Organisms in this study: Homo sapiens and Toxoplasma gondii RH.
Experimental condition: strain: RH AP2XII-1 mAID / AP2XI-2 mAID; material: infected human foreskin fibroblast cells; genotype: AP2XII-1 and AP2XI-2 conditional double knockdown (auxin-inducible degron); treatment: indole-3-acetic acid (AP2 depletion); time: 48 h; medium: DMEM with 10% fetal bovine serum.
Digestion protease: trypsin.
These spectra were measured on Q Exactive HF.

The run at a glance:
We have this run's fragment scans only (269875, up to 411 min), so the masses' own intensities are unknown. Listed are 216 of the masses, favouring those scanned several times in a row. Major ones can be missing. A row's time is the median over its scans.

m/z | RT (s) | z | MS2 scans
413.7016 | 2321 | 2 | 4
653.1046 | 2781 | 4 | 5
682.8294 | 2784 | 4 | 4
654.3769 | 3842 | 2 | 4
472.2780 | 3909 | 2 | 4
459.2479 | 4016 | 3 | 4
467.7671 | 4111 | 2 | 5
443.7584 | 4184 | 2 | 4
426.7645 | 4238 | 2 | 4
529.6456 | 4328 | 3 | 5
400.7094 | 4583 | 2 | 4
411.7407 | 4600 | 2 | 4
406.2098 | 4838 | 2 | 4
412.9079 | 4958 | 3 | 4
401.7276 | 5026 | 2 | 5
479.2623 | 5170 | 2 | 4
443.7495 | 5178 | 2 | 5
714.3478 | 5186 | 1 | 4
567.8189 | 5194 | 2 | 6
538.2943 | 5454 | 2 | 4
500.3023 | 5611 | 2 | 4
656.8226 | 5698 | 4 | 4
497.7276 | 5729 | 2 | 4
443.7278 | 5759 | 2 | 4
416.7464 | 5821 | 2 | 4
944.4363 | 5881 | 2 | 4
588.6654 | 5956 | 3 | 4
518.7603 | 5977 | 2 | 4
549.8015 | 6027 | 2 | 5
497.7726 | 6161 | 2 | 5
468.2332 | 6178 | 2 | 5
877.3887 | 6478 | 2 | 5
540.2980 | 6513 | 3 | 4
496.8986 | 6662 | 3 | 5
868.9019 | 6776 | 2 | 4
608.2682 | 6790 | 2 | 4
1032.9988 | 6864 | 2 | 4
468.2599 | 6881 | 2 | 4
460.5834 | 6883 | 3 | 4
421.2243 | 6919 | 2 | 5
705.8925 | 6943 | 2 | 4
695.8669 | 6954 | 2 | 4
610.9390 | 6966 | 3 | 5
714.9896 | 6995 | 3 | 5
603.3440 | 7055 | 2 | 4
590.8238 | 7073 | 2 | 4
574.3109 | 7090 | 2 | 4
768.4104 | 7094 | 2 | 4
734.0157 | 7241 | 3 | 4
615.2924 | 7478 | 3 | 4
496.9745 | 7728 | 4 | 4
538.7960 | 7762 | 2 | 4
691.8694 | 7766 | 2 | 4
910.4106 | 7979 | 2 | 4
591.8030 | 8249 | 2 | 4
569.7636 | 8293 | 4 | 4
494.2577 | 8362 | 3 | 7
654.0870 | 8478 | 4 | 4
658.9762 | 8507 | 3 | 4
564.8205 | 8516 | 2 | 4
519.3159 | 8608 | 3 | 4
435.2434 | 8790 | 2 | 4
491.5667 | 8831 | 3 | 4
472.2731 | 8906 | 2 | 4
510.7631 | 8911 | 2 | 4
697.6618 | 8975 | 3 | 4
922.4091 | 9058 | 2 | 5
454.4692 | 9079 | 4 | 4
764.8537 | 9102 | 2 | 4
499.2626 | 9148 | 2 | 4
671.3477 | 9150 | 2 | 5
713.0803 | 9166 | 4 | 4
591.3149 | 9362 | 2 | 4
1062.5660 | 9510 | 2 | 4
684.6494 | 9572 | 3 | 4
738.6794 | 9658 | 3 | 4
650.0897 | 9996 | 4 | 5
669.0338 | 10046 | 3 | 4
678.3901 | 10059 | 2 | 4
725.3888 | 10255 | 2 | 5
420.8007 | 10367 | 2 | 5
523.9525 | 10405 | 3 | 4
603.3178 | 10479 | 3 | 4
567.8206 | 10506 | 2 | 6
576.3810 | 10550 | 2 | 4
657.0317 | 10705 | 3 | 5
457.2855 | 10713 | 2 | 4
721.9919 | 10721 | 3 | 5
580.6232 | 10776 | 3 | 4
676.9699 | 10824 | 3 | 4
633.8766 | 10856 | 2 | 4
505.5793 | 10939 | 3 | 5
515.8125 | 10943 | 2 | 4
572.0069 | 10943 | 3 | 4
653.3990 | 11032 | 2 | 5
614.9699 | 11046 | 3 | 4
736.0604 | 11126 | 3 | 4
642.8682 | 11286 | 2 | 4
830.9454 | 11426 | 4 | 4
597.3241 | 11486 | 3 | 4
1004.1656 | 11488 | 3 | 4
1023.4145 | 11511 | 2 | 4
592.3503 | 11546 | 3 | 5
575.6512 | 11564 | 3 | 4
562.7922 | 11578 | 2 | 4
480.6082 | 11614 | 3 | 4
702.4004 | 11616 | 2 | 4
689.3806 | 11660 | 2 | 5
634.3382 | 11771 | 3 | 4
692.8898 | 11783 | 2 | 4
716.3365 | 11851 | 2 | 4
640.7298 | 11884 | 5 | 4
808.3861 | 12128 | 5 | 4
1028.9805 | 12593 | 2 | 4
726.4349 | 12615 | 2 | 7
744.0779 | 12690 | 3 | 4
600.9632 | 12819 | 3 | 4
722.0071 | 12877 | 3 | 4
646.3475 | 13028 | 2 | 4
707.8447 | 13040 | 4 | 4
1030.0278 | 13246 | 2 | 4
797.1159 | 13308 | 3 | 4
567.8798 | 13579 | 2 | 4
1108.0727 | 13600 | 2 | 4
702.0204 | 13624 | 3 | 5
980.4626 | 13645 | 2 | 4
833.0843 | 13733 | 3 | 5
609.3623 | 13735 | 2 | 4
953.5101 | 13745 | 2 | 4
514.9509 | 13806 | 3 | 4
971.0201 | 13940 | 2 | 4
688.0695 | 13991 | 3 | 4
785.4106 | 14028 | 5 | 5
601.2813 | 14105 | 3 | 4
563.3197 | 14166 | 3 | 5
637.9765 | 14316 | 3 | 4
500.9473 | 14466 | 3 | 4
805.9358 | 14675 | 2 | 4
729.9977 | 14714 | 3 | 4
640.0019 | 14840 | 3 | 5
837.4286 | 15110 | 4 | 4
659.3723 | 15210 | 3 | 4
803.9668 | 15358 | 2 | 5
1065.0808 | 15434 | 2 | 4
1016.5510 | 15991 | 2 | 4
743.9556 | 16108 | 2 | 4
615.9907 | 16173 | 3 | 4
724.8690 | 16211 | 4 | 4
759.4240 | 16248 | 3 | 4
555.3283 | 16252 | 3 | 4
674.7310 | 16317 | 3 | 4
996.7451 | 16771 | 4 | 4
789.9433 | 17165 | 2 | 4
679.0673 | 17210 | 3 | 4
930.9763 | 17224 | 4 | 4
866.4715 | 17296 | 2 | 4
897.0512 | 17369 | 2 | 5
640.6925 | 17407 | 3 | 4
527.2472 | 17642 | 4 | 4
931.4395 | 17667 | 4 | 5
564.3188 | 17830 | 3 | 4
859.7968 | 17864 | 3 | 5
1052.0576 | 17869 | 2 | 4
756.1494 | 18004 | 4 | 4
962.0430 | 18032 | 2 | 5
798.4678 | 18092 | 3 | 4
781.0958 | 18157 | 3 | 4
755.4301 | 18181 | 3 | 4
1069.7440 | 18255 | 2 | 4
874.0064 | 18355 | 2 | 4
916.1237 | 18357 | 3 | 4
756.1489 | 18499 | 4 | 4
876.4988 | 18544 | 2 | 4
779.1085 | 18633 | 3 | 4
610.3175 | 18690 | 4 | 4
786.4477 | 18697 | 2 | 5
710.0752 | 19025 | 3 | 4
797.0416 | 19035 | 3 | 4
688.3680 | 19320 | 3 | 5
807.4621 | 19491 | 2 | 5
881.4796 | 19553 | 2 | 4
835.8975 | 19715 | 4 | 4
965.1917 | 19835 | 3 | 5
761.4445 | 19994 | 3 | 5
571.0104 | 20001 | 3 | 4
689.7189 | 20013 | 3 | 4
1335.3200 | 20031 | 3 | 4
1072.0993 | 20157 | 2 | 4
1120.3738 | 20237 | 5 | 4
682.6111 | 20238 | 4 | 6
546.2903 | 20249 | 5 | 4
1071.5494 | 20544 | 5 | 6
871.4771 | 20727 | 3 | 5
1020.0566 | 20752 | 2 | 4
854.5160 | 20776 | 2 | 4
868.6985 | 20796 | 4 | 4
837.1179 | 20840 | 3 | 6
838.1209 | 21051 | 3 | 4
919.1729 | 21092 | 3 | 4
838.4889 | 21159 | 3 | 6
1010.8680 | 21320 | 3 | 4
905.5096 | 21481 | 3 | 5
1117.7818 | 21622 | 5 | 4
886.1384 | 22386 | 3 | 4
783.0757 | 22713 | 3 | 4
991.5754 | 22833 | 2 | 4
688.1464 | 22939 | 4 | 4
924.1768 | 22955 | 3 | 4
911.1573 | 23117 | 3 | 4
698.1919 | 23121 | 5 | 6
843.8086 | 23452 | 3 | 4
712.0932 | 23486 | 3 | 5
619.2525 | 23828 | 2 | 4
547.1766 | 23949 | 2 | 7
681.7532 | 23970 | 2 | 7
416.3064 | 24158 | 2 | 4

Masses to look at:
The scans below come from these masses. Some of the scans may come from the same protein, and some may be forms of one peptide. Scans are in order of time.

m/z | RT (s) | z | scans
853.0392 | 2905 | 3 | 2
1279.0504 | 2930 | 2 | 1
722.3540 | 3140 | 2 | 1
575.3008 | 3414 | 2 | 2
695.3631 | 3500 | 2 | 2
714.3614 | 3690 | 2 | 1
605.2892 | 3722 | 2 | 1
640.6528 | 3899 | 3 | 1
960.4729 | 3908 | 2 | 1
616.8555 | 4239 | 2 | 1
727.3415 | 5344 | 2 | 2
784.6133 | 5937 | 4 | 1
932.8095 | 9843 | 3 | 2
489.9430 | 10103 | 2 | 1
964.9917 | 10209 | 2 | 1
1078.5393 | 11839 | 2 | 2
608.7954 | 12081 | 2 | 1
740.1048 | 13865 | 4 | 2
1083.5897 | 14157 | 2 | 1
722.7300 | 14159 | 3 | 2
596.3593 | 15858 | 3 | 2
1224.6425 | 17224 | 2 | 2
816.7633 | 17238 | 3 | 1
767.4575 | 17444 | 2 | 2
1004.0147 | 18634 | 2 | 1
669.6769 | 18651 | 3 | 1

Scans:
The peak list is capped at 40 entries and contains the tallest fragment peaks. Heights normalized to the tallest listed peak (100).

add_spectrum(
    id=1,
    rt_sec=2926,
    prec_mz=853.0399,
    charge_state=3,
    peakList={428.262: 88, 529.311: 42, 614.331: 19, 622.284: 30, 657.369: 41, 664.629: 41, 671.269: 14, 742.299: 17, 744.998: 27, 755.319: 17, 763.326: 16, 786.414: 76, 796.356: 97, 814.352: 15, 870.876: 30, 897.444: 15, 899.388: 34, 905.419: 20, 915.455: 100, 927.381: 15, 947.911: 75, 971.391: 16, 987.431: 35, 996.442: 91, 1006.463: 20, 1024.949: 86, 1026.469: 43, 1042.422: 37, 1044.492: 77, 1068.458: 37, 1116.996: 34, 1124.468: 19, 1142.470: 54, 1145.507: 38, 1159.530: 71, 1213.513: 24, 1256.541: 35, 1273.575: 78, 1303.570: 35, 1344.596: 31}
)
Assignments: y8 at 915.455, y4 at 428.262, y11 at 1273.575, y9 at 1044.492, y7 at 786.414, y10 at 1159.530, b13 at 1142.470, y9-H2O at 1026.469, y5 at 529.311, y6 at 657.369, y11-NH3 at 1256.541, y12 at 1344.596, b14 at 1213.513, b13-H2O at 1124.468, b8 at 755.319, b10 at 971.391, y8-H2O at 897.444
Interpretation: VAGDEPGESEGGGAANDEEEQTPVGR - 90%

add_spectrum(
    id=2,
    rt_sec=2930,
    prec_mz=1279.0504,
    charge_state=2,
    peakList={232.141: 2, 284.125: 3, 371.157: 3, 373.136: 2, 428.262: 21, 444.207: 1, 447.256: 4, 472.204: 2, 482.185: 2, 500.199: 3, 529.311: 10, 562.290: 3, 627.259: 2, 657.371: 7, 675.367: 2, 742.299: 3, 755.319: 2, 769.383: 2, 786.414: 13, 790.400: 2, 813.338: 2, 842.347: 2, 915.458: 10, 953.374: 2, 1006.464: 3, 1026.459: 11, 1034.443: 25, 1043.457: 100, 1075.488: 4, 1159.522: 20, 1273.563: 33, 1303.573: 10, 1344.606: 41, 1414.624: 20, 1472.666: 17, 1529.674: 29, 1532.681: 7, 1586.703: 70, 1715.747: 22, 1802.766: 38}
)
Same neutral mass as scan 1, in a different charge state and at about the same time. Recurring here: that scan's y4, y5, y6, y7, y8, y10, y11 and y12.
Assignments: y21++ at 1043.457, y16 at 1586.703, y12 at 1344.606, y18 at 1802.766, y11 at 1273.563, y15 at 1529.674, y21-H2O++ at 1034.443, y17 at 1715.747, y4 at 428.262, y10 at 1159.522, y14 at 1472.666, y7 at 786.414, y8 at 915.458, y5 at 529.311, y6 at 657.371, internal PGESE at 500.199, internal PGES at 371.157, internal EPG at 284.125, y2 at 232.141, b8 at 755.319, b10-H2O at 953.374, b5 at 472.204, b9 at 842.347, y7-NH3 at 769.383, internal AGDE at 373.136, a5 at 444.207
Interpretation: VAGDEPGESEGGGAANDEEEQTPVGR - 99%

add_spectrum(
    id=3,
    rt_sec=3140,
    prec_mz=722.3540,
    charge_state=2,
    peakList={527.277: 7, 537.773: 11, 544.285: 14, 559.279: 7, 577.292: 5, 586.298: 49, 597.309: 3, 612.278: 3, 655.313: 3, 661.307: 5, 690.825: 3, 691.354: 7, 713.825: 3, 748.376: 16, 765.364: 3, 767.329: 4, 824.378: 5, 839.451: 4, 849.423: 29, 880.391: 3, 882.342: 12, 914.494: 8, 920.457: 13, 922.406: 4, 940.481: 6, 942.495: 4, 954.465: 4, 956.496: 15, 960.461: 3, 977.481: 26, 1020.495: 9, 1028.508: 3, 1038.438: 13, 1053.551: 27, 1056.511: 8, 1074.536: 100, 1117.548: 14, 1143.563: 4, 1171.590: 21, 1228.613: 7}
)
Assignments: y10-CH4SO at 1053.551, y9-CH4SO at 956.496, y10 at 1117.548, y9 at 1020.495, y10++ at 559.279, y10-CH4SO++ at 527.277, y6 at 661.307, y7 at 824.378, y6-CH4SO at 597.309
Interpretation: TPQPPVYPM(ox)NAGR - 90%

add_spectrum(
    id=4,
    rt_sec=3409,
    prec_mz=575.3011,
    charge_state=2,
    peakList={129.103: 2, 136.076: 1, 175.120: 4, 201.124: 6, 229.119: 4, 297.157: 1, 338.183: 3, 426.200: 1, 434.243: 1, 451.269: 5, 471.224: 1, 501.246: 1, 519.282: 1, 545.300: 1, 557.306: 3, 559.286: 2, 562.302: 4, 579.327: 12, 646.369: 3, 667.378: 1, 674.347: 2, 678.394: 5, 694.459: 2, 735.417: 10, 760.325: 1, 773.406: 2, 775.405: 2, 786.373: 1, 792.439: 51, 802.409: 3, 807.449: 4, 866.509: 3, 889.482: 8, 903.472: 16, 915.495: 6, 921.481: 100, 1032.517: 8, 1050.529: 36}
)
Assignments: y8 at 921.481, y7 at 792.439, y9 at 1050.529, y8-H2O at 903.472, y4 at 579.327, y6 at 735.417, y9-H2O at 1032.517, a2 at 201.124, y3 at 451.269, y5 at 678.394, b2 at 229.119, y4-NH3 at 562.302, y1 at 175.120, y2 at 338.183, y7-NH3 at 775.405, y3-NH3 at 434.243, Y immonium at 136.076
Interpretation: VEEGGVQLYR - 99%

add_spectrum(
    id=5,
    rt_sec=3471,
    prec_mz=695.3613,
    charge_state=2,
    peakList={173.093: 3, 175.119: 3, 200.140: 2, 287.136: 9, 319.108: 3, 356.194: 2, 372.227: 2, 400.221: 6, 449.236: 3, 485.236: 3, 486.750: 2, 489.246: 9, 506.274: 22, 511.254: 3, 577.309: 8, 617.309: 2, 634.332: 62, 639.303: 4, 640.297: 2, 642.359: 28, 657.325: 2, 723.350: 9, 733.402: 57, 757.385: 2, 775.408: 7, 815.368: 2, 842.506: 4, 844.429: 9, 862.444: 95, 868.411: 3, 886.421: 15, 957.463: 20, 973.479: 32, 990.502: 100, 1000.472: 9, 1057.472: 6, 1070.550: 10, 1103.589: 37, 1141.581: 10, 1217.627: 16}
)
Assignments: y9 at 990.502, y8 at 862.444, y6 at 634.332, y7 at 733.402, y10 at 1103.589, y9-NH3 at 973.479, y4 at 506.274, y11 at 1217.627, y4-NH3 at 489.246, b3 at 287.136, y8-H2O at 844.429, y5 at 577.309, b4 at 400.221, b5-NH3 at 511.254, y1 at 175.119, internal NLQE at 485.236, b2 at 173.093, internal NLQ at 356.194, b6 at 657.325, y9-H2O++ at 486.750, b6-NH3 at 640.297, a4 at 372.227, y6-NH3 at 617.309
Interpretation: TANLQEVGAPAYR - 99%

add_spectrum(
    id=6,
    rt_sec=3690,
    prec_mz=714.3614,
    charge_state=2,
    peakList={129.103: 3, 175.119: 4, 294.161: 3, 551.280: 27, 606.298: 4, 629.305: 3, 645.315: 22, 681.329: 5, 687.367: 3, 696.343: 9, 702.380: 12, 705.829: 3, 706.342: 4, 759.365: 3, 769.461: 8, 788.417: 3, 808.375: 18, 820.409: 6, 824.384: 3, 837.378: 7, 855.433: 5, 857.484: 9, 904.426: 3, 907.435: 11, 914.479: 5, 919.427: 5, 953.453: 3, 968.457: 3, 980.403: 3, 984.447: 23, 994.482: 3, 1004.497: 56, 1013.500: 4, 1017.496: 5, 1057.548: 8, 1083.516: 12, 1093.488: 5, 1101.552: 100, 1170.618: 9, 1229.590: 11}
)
Relative to scan 3, the neutral mass is about 15.99 Da lighter. Moved by the same mass, divided by the ion's charge: that scan's y6 to 645.315, y7 to 808.375, y9 to 1004.497, y10 to 1101.552, y10++ to 551.280.
Assignments: y10 at 1101.552, y9 at 1004.497, y10++ at 551.280, y6 at 645.315, y7 at 808.375, y8 at 907.435, y1 at 175.119, b9-NH3 at 994.482
Interpretation: TPQPPVYPMNAGR - 99%

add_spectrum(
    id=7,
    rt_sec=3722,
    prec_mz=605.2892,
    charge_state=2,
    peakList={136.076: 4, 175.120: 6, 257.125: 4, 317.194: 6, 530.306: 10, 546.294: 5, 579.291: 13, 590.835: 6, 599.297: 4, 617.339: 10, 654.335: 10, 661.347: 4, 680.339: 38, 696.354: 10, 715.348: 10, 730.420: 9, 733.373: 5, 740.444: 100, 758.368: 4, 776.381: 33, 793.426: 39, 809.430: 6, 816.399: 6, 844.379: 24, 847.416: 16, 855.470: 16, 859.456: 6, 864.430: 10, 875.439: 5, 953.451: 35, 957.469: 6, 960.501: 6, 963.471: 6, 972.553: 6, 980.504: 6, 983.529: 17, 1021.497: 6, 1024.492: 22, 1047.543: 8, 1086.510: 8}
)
Assignments: y7 at 793.426, y6 at 680.339, y8 at 953.451, y9 at 1024.492, y5 at 579.291, y1 at 175.120, y3 at 317.194, b3 at 257.125
Interpretation: ANAC(cam)LTFDAAR - 99%
Probable second peptide in the scan: INQDPLGIQGR [z=2] - y5 at 530.306, y7 at 740.444, y8 at 855.470, y9 at 983.529

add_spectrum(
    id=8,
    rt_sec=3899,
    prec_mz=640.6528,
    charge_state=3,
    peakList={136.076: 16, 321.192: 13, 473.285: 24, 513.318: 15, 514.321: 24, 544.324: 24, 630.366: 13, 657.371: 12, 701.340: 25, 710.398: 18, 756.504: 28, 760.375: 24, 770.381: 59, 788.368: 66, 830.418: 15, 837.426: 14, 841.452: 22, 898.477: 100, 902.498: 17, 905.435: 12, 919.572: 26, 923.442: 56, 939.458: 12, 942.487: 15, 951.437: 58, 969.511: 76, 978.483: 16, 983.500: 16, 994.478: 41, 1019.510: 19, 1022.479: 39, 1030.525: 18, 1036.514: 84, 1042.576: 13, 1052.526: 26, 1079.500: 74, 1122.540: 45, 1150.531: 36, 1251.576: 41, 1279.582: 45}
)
Assignments: y10 at 898.477, y11 at 969.511, b10 at 1079.500, b7 at 788.368, b8 at 951.437, y18-NH3++ at 923.442, a11 at 1122.540, b12 at 1279.582, a9 at 994.478, a12 at 1251.576, b9 at 1022.479, b11 at 1150.531, b6 at 701.340, y6 at 544.324, a7 at 760.375, y5 at 473.285, y9 at 841.452, Y immonium at 136.076, y7++ at 321.192
Interpretation: GRPEFNSYAGAEPAAIGGR - 99%

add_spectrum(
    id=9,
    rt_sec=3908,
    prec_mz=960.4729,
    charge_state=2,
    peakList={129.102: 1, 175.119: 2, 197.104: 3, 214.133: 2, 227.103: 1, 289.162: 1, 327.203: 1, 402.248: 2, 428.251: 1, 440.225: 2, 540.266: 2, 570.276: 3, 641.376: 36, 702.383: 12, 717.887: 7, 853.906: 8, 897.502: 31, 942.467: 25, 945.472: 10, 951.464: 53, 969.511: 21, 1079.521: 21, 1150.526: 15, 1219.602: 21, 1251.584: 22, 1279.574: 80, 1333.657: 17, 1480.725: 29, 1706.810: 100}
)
Same neutral mass as scan 8, at another charge and at about the same time. The peaks in common include scan 8's b11, b12 and y11.
Assignments: y17 at 1706.810, b12 at 1279.574, precursor-H2O++ at 951.464, y7 at 641.376, y15 at 1480.725, a12 at 1251.584, y11 at 969.511, y13 at 1219.602, y14 at 1333.657, b11 at 1150.526, y17++ at 853.906, b2-NH3 at 197.104, b5-NH3 at 570.276, y1 at 175.119, b2 at 214.133, b4 at 440.225, y4 at 402.248, y3 at 289.162, internal PE at 227.103
Interpretation: GRPEFNSYAGAEPAAIGGR - 99%

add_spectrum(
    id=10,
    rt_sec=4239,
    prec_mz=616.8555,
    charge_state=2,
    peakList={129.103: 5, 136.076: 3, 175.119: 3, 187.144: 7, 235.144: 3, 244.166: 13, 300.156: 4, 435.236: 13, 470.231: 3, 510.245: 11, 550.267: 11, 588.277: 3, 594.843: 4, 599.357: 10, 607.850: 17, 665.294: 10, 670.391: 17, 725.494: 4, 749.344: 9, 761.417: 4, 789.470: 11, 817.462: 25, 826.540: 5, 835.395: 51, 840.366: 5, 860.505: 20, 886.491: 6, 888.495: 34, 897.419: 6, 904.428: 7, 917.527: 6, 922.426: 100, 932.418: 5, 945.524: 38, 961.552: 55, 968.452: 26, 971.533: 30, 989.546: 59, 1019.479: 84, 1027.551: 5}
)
Assignments: b9 at 989.546, a9 at 961.552, b8 at 888.495, b9-H2O at 971.533, b7 at 817.462, a8 at 860.505, precursor-H2O++ at 607.850, b6 at 670.391, y2 at 244.166, a7 at 789.470, b5 at 599.357, y1-H2O at 129.103
Interpretation: RLLSEAFATPK - 99%
Probable second peptide in the scan: TLPSGLDDYPR [z=2] - y1 at 175.119, y3 at 435.236, y4 at 550.267, y5 at 665.294, y7 at 835.395, y8 at 922.426, y9 at 1019.479

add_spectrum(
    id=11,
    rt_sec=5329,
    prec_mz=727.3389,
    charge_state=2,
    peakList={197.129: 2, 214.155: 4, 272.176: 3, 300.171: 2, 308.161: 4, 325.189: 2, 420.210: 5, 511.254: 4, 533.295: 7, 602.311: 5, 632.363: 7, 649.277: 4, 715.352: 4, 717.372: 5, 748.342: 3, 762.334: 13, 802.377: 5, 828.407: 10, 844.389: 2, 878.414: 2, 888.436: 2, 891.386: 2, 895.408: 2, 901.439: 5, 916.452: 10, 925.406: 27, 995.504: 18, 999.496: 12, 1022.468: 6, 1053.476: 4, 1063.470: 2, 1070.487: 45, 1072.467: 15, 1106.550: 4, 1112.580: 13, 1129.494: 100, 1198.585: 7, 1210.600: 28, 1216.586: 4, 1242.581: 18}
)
Assignments: y9 at 1129.494, y7 at 925.406, y10 at 1242.581, y8 at 1072.467, y6 at 762.334, y5 at 602.311, b3-NH3 at 308.161, b3 at 325.189, internal PV at 197.129
Interpretation: NPIGFYC(cam)AC(cam)PVR - 99%

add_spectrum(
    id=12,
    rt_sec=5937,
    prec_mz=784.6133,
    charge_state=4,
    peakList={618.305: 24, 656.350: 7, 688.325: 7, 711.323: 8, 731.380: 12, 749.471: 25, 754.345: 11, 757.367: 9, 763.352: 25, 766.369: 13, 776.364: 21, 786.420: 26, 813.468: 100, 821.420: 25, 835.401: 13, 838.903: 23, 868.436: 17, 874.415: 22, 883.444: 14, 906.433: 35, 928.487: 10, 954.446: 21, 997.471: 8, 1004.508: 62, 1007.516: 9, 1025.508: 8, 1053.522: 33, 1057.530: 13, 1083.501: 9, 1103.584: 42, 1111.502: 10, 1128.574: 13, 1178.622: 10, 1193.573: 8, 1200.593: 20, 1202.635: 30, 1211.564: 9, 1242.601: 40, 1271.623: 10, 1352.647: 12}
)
Assignments: y10 at 1053.522, y6 at 618.305, y16++ at 838.903, y17++ at 874.415, y18++ at 954.446, y11 at 1200.593, y8 at 868.436, y7 at 731.380, b10-H2O at 1111.502, y12 at 1271.623, b11-NH3 at 1211.564
Interpretation: NYQVHQNASSVC(cam)AGGYQAFGQHLGPTMGR - 90%

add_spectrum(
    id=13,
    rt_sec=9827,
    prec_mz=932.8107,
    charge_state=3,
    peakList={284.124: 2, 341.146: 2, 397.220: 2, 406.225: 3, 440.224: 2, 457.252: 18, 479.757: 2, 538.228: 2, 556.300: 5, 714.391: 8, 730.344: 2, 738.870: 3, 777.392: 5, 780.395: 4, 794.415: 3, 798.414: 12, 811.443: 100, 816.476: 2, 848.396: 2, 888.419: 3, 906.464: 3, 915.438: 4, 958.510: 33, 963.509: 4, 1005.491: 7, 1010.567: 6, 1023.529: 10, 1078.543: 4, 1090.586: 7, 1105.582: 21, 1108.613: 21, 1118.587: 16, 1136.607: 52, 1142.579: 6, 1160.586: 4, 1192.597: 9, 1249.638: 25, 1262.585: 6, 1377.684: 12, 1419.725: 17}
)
Assignments: y9 at 811.443, b11 at 1136.607, y10 at 958.510, y13 at 1249.638, a11 at 1108.613, y11 at 1105.582, y5 at 457.252, b14 at 1419.725, b11-H2O at 1118.587, b7 at 798.414, y15 at 1377.684, b10 at 1023.529, y12 at 1192.597, y8 at 714.391, b7-H2O at 780.395, b15++ at 738.870, y9-NH3 at 794.415, y9++ at 406.225, y9-H2O++ at 397.220, internal PAD at 284.124, y5-NH3 at 440.224, y10++ at 479.757, internal PADG at 341.146
Interpretation: EAEALQRPGALPADGAGSFFPGTVPGAGR - 90%

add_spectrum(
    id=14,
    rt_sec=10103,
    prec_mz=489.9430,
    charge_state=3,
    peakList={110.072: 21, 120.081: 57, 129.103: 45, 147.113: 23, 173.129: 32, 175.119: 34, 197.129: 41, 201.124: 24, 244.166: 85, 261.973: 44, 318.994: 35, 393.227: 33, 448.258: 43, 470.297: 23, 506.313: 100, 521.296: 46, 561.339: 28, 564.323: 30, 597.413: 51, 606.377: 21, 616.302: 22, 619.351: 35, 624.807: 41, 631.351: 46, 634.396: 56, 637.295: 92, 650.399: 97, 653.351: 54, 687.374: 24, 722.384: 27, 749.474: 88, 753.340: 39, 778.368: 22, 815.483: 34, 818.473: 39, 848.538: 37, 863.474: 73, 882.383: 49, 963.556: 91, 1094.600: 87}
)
Assignments: b5 at 506.313, F immonium at 120.081, b6 at 653.351, y5 at 631.351, y1-H2O at 129.103, y7 at 815.483, b4 at 393.227, y1 at 147.113, H immonium at 110.072
Interpretation: HAALLM(ox)LAFLSHK - 75%; else TVTAMDVVYALKR isolated at M+1 - 5%; else another sequence or form - 20%
The fragments do not clearly separate these candidates.

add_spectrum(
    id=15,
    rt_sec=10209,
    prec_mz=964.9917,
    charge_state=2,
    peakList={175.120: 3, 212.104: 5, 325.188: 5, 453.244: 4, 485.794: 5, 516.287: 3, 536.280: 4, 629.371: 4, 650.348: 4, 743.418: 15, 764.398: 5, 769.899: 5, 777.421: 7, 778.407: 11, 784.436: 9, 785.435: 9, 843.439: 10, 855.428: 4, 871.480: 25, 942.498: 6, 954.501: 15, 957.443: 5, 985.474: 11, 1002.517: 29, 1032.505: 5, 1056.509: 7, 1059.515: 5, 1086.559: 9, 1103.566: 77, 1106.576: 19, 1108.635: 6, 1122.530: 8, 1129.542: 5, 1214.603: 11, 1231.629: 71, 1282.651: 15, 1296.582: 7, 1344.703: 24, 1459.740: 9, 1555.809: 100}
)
Assignments: y13 at 1555.809, y9 at 1103.566, y10 at 1231.629, y8 at 1002.517, y7 at 871.480, y11 at 1344.703, y6 at 743.418, y10-NH3 at 1214.603, y13++ at 778.407, internal PN at 212.104, internal PNL at 325.188, y13-NH3++ at 769.899, y5 at 629.371, internal PNLQ at 453.244, y1 at 175.120, y4 at 516.287
Interpretation: ELMPNLQTMQNLQNVR - 99%

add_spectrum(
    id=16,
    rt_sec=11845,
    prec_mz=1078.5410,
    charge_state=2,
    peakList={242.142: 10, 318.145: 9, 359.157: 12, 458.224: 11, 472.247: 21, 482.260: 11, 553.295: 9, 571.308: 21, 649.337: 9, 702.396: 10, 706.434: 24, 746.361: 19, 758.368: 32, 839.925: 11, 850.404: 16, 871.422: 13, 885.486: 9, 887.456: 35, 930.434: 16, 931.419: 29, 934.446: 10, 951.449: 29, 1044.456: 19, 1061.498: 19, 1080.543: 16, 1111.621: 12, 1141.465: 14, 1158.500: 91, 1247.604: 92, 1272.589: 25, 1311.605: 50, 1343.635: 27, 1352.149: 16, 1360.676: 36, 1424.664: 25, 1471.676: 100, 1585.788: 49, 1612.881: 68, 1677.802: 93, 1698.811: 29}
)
Assignments: y12-CH4SO at 1247.604, y12 at 1311.605, y9-CH4SO at 887.456, y9 at 951.449, y13 at 1424.664, y5-CH4SO at 472.247, y7-NH3 at 746.361, y8 at 850.404, y16++ at 871.422, y9-NH3 at 934.446, y6 at 649.337
Interpretation: VLTTPGYLSC(cam)LTSNLGNAM(ox)K - 90%
Probable second peptide in the scan: VTEQLIEAINNGDFEAYTK [z=2] - b4 at 458.224, y4 at 482.260, b5 at 571.308, y6 at 758.368, y9 at 1044.456, y10 at 1158.500, y13 at 1471.676

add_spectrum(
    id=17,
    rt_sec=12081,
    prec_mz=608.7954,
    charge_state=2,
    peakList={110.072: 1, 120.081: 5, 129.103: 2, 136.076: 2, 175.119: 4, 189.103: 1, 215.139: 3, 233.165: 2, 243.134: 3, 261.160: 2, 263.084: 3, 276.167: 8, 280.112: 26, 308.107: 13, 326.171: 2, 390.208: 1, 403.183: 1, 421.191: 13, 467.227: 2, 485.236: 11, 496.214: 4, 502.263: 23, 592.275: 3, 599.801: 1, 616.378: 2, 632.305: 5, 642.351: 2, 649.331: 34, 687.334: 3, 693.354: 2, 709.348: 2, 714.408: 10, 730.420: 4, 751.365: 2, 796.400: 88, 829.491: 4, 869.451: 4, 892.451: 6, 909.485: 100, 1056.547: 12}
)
Assignments: y7 at 909.485, y6 at 796.400, y5 at 649.331, a2 at 280.112, y4 at 502.263, b3 at 421.191, b2 at 308.107, y8 at 1056.547, y4-NH3 at 485.236, y2 at 276.167, y7-NH3 at 892.451, F immonium at 120.081, y5-NH3 at 632.305, y1 at 175.119, internal FL-CO at 233.165, internal FL at 261.160, b3-H2O at 403.183
Interpretation: C(cam)FLFFPETR - 99%

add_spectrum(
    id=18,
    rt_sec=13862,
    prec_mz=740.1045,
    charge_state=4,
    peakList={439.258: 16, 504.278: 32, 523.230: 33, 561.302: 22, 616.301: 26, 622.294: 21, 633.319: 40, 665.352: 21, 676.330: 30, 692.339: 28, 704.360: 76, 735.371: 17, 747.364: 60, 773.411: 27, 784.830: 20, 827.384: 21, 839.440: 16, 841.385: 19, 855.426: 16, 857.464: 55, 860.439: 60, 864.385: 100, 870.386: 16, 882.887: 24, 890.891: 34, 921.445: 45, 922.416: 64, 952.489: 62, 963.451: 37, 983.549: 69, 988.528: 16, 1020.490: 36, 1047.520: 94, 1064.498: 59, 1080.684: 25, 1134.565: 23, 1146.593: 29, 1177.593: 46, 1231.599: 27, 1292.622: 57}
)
Assignments: no ion series assigned
Interpretation: unidentified

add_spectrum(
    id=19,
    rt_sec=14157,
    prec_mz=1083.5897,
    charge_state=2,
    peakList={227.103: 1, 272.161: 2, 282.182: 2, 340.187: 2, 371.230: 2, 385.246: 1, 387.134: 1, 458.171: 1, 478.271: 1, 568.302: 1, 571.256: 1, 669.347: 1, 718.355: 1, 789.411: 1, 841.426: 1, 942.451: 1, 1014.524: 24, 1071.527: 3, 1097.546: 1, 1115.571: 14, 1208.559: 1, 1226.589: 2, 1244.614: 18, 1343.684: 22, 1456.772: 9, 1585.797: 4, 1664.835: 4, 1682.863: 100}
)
Assignments: y15 at 1682.863, y9 at 1014.524, y12 at 1343.684, y11 at 1244.614, y10 at 1115.571, y13 at 1456.772, y14 at 1585.797, b4 at 371.230, internal LPE at 340.187, internal SLA at 272.161, b3-H2O at 282.182, internal SLAL at 385.246, internal PEIVE at 568.302, y7 at 789.411, internal PE at 227.103, internal PEIVET at 669.347
Interpretation: VSLALPEIVETPQAAEETLR - 90%

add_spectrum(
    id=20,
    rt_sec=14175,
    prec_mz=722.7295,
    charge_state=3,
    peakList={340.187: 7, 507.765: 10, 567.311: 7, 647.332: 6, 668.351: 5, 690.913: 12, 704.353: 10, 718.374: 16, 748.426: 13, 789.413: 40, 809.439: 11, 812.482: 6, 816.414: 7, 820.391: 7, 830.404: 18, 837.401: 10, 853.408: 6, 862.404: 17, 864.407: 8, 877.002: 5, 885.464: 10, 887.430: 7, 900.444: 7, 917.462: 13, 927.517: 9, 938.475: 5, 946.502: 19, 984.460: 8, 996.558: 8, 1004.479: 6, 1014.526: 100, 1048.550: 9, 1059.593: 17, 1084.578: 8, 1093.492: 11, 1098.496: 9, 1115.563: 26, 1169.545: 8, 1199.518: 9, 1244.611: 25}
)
Same neutral mass as scan 19, at another charge and at about the same time. The peaks in common include that scan's y7, y9, y10 and y11.
Assignments: y9 at 1014.526, y7 at 789.413, y10 at 1115.563, y11 at 1244.611, y6 at 718.374, y8 at 917.462, y9++ at 507.765, y8-NH3 at 900.444, internal LPE at 340.187, y5 at 647.332
Interpretation: VSLALPEIVETPQAAEETLR - 90%

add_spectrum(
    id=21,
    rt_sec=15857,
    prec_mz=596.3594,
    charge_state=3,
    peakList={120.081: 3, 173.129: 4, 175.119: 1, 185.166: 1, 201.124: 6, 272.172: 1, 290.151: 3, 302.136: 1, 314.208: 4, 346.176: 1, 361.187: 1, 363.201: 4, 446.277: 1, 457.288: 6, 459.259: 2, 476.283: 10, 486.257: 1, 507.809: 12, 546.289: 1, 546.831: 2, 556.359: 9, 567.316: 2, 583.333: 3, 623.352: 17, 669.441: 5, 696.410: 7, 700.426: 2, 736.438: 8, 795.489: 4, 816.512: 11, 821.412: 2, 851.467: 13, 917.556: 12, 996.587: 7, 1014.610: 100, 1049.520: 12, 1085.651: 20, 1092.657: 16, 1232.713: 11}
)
Assignments: y9 at 1014.610, y10 at 1085.651, y9++ at 507.809, y8 at 917.556, y7 at 816.512, y11 at 1232.713, y5 at 556.359, b2 at 201.124, y4 at 457.288, y6 at 669.441, b3 at 314.208, a2 at 173.129, F immonium at 120.081, internal AAF at 290.151, internal PTFI at 459.259, y2 at 272.172, internal AAFA at 361.187, y1 at 175.119, internal PTF at 346.176
Interpretation: SLLVAAFAPTFIVGKPR - 99%
Probable second peptide in the scan: DKLEFTSLDLFLSTR [z=3] - y3 at 363.201, y4 at 476.283, b4 at 486.257, y5 at 623.352, y6 at 736.438, y7 at 851.467, b9 at 1049.520

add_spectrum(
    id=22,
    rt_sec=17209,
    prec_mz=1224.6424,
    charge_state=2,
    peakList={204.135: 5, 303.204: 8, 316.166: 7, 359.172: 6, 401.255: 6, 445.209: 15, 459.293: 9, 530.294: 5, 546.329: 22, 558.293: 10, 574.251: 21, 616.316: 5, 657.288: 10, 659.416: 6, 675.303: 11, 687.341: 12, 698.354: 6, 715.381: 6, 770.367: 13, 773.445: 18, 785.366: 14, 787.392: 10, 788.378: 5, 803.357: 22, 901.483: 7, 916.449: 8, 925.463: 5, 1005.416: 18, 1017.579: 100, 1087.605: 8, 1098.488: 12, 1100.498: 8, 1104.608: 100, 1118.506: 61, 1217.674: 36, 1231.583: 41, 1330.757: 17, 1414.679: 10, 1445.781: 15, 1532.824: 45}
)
Assignments: y10 at 1017.579, y11 at 1104.608, b10 at 1118.506, y15 at 1532.824, b11 at 1231.583, y12 at 1217.674, y6 at 546.329, internal PAFEE at 574.251, y8 at 773.445, y13 at 1330.757, internal PAFE at 445.209, y14 at 1445.781, b7-H2O at 770.367, b6 at 687.341, internal PAFEET at 675.303, b13-NH3 at 1414.679, b5 at 558.293, y5 at 459.293, y3 at 303.204, b10-H2O at 1100.498, b8 at 916.449, internal PAF at 316.166, internal PFN at 359.172, y7 at 659.416, y2 at 204.135, b7 at 788.378, a5 at 530.294
Interpretation: IPAFEETQSDLLSPFNLSGVVGK - 99%

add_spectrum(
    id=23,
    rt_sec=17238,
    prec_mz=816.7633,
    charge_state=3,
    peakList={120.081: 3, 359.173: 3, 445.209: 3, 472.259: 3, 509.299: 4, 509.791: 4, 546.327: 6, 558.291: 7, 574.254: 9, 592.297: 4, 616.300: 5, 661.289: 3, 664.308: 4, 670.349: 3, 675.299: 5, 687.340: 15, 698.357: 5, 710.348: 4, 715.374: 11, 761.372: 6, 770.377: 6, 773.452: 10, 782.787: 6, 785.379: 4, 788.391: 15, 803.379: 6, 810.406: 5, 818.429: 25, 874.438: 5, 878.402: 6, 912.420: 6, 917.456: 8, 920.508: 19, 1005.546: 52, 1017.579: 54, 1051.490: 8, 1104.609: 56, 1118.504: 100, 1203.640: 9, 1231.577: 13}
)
The same neutral mass as scan 22, in a different charge state and at about the same time. Shared peaks include that scan's b6, b7, b10, b11, y6, y8, y10 and y11.
Assignments: b10 at 1118.504, y11 at 1104.609, y10 at 1017.579, y9 at 920.508, b6 at 687.340, b7 at 788.391, b11 at 1231.577, y8 at 773.452, internal PAFEE at 574.254, b5 at 558.291, b7-H2O at 770.377, y6 at 546.327, internal PAFEET at 675.299, y10++ at 509.299, F immonium at 120.081, internal PAFE at 445.209, internal PFNL at 472.259, internal PFN at 359.173
Interpretation: IPAFEETQSDLLSPFNLSGVVGK - 90%

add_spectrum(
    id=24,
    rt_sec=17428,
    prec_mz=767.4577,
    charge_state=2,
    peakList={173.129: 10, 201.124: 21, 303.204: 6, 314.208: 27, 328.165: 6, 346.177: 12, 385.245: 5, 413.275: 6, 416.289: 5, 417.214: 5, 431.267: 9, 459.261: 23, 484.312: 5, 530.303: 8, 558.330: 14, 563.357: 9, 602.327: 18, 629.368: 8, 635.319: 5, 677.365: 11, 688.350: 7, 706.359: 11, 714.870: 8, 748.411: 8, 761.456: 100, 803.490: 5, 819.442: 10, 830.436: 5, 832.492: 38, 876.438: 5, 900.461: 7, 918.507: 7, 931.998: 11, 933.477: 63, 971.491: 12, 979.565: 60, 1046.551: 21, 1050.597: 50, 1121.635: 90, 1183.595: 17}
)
Compared with scan 21, the neutral mass is about 253.16 Da lighter. The peaks in common include that scan's b2 and b3. Shifted by that mass: scan 21's y5 to 303.204 (y3 here), y6 to 416.289 (y4 here), y7 to 563.357 (y5 here), y9 to 761.456 (y7 here), y10 to 832.492 (y8 here).
Assignments: y7 at 761.456, y11 at 1121.635, y9 at 979.565, y10 at 1050.597, y8 at 832.492, b3 at 314.208, internal PTFI at 459.261, b2 at 201.124, internal PTFIV at 558.330, internal PTF at 346.177, a2 at 173.129, y5 at 563.357, y3 at 303.204, internal PTF-H2O at 328.165, b4 at 413.275, y4 at 416.289, internal FAPT at 417.214, b5 at 484.312
Interpretation: SLLVAAFAPTFIVGK - 99%

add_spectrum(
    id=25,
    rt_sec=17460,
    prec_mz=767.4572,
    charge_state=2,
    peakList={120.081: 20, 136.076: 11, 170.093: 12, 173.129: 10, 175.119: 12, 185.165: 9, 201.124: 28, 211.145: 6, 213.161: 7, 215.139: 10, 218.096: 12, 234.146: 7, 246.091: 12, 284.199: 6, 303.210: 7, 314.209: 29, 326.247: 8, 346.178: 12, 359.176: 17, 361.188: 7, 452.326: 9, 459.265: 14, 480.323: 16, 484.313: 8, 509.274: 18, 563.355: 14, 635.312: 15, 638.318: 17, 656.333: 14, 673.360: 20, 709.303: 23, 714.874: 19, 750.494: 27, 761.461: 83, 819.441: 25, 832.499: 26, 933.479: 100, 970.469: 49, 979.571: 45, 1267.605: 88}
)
The same precursor as scan 24. Shared peaks include that scan's b2, b3, b5, y5, y7, y8 and y9.
Assignments: y7 at 761.461, y9 at 979.571, b3 at 314.209, b2 at 201.124, y8 at 832.499, F immonium at 120.081, internal PTFI at 459.265, y5 at 563.355, internal PTF at 346.178, a2 at 173.129, b5 at 484.313, internal LLV at 326.247, internal AAFA at 361.188, internal LVA at 284.199
Interpretation: SLLVAAFAPTFIVGK - 99%

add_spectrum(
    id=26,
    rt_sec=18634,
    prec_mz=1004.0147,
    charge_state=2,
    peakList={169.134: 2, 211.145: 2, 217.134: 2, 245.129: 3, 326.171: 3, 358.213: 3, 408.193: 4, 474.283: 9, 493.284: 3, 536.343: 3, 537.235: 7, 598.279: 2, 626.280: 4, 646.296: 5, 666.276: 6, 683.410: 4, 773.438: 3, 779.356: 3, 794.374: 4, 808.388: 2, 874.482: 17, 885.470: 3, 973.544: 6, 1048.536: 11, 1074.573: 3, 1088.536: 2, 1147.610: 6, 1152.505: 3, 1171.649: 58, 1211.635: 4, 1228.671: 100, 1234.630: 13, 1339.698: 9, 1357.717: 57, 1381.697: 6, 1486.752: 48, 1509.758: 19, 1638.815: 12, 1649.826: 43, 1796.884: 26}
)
Assignments: y11 at 1228.671, y10 at 1171.649, y12 at 1357.717, y13 at 1486.752, y14 at 1649.826, y15 at 1796.884, y7 at 874.482, y3 at 474.283, y12-H2O at 1339.698, internal PFYE at 537.235, y8 at 973.544, internal PFYEE at 666.276, internal PFY at 408.193, y11-NH3 at 1211.635, y6 at 773.438, b3 at 358.213, b6 at 779.356, internal PF at 245.129, b2 at 211.145, internal PF-CO at 217.134
Interpretation: LPFYEEGPTVTLADLWR - 99%

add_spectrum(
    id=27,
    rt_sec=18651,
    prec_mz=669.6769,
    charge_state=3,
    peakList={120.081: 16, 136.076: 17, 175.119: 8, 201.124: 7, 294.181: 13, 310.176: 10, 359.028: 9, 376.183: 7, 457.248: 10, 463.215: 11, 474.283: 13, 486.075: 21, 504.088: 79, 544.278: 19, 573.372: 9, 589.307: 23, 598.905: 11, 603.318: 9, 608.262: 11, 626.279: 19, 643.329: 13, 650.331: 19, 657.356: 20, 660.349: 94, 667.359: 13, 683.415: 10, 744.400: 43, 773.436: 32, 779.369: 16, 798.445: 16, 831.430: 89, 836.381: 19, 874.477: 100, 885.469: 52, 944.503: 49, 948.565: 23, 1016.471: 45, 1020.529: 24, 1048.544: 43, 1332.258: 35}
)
The same neutral mass as scan 26, in a different charge state and at about the same time. Recurring here: scan 26's b6, y3, y6 and y7.
Assignments: y7 at 874.477, y5 at 660.349, b9-H2O at 1016.471, y6 at 773.436, y4 at 589.307, b7 at 836.381, b5 at 650.331, Y immonium at 136.076, b6 at 779.369, F immonium at 120.081, y5-NH3 at 643.329, y3 at 474.283, y3-NH3 at 457.248, y1 at 175.119
Interpretation: LPFYEEGPTVTLADLWR - 90%

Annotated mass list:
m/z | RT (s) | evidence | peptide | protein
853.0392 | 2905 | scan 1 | VAGDEPGESEGGGAANDEEEQTPVGR | Helicase associated domain (Ha2) protein (A0A7J6KEY8)
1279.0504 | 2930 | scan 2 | VAGDEPGESEGGGAANDEEEQTPVGR | Helicase associated domain (Ha2) protein (A0A7J6KEY8)
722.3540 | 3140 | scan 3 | TPQPPVYPM(ox)NAGR | Helicase associated domain (Ha2) protein (A0A7J6KEY8)
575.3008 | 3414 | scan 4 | VEEGGVQLYR | Helicase associated domain (Ha2) protein (A0A7J6KEY8)
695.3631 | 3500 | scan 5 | TANLQEVGAPAYR | Helicase associated domain (Ha2) protein (A0A7J6KEY8)
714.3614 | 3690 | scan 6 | TPQPPVYPMNAGR | Helicase associated domain (Ha2) protein (A0A7J6KEY8)
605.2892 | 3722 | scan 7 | ANAC(cam)LTFDAAR | Helicase associated domain (Ha2) protein (A0A7J6KEY8)
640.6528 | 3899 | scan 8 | GRPEFNSYAGAEPAAIGGR | Helicase associated domain (Ha2) protein (A0A7J6KEY8)
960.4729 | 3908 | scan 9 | GRPEFNSYAGAEPAAIGGR | Helicase associated domain (Ha2) protein (A0A7J6KEY8)
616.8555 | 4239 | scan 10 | RLLSEAFATPK | Helicase associated domain (Ha2) protein (A0A7J6KEY8)
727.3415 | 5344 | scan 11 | NPIGFYC(cam)AC(cam)PVR | Helicase associated domain (Ha2) protein (A0A7J6KEY8)
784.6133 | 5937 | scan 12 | NYQVHQNASSVC(cam)AGGYQAFGQHLGPTMGR | Helicase associated domain (Ha2) protein (A0A7J6KEY8)
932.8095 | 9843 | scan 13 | EAEALQRPGALPADGAGSFFPGTVPGAGR | Helicase associated domain (Ha2) protein (A0A7J6KEY8)
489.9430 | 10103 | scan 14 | HAALLM(ox)LAFLSHK (uncertain) | Helicase associated domain (Ha2) protein (A0A7J6KEY8), if the peptide is right
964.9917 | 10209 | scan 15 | ELMPNLQTMQNLQNVR | Helicase associated domain (Ha2) protein (A0A7J6KEY8)
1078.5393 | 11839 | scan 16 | VLTTPGYLSC(cam)LTSNLGNAM(ox)K | Helicase associated domain (Ha2) protein (A0A7J6KEY8)
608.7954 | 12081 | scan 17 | C(cam)FLFFPETR | Helicase associated domain (Ha2) protein (A0A7J6KEY8)
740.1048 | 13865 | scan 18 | not assigned | -
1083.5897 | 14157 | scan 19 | VSLALPEIVETPQAAEETLR | Helicase associated domain (Ha2) protein (A0A7J6KEY8)
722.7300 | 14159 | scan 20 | VSLALPEIVETPQAAEETLR | Helicase associated domain (Ha2) protein (A0A7J6KEY8)
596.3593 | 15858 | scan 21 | SLLVAAFAPTFIVGKPR | Helicase associated domain (Ha2) protein (A0A7J6KEY8)
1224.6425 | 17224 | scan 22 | IPAFEETQSDLLSPFNLSGVVGK | Helicase associated domain (Ha2) protein (A0A7J6KEY8)
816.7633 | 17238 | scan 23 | IPAFEETQSDLLSPFNLSGVVGK | Helicase associated domain (Ha2) protein (A0A7J6KEY8)
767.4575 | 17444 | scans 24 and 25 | SLLVAAFAPTFIVGK | Helicase associated domain (Ha2) protein (A0A7J6KEY8)
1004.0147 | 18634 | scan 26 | LPFYEEGPTVTLADLWR | Helicase associated domain (Ha2) protein (A0A7J6KEY8)
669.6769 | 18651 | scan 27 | LPFYEEGPTVTLADLWR | Helicase associated domain (Ha2) protein (A0A7J6KEY8)

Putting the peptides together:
- Scans 1, 2, 3, 4, 5, 6, 7, 8, 9, 10, 11, 12, 13, 15, 16, 17, 19, 20, 21, 22, 23, 24, 25, 26 and 27: 18 peptides of Helicase associated domain (Ha2) protein (TGRH88_008120, A0A7J6KEY8, Toxoplasma gondii). These scans cover residues 1174-1190, 1279-1298, 1381-1406, 1431-1450, 1560-1581, 1656-1672, 1678-1688, 1800-1819, 1827-1849, 1900-1931, 1982-1994, 2101-2129 and 2182-2226 of its 2234 residues. Scan 14 may belong here too.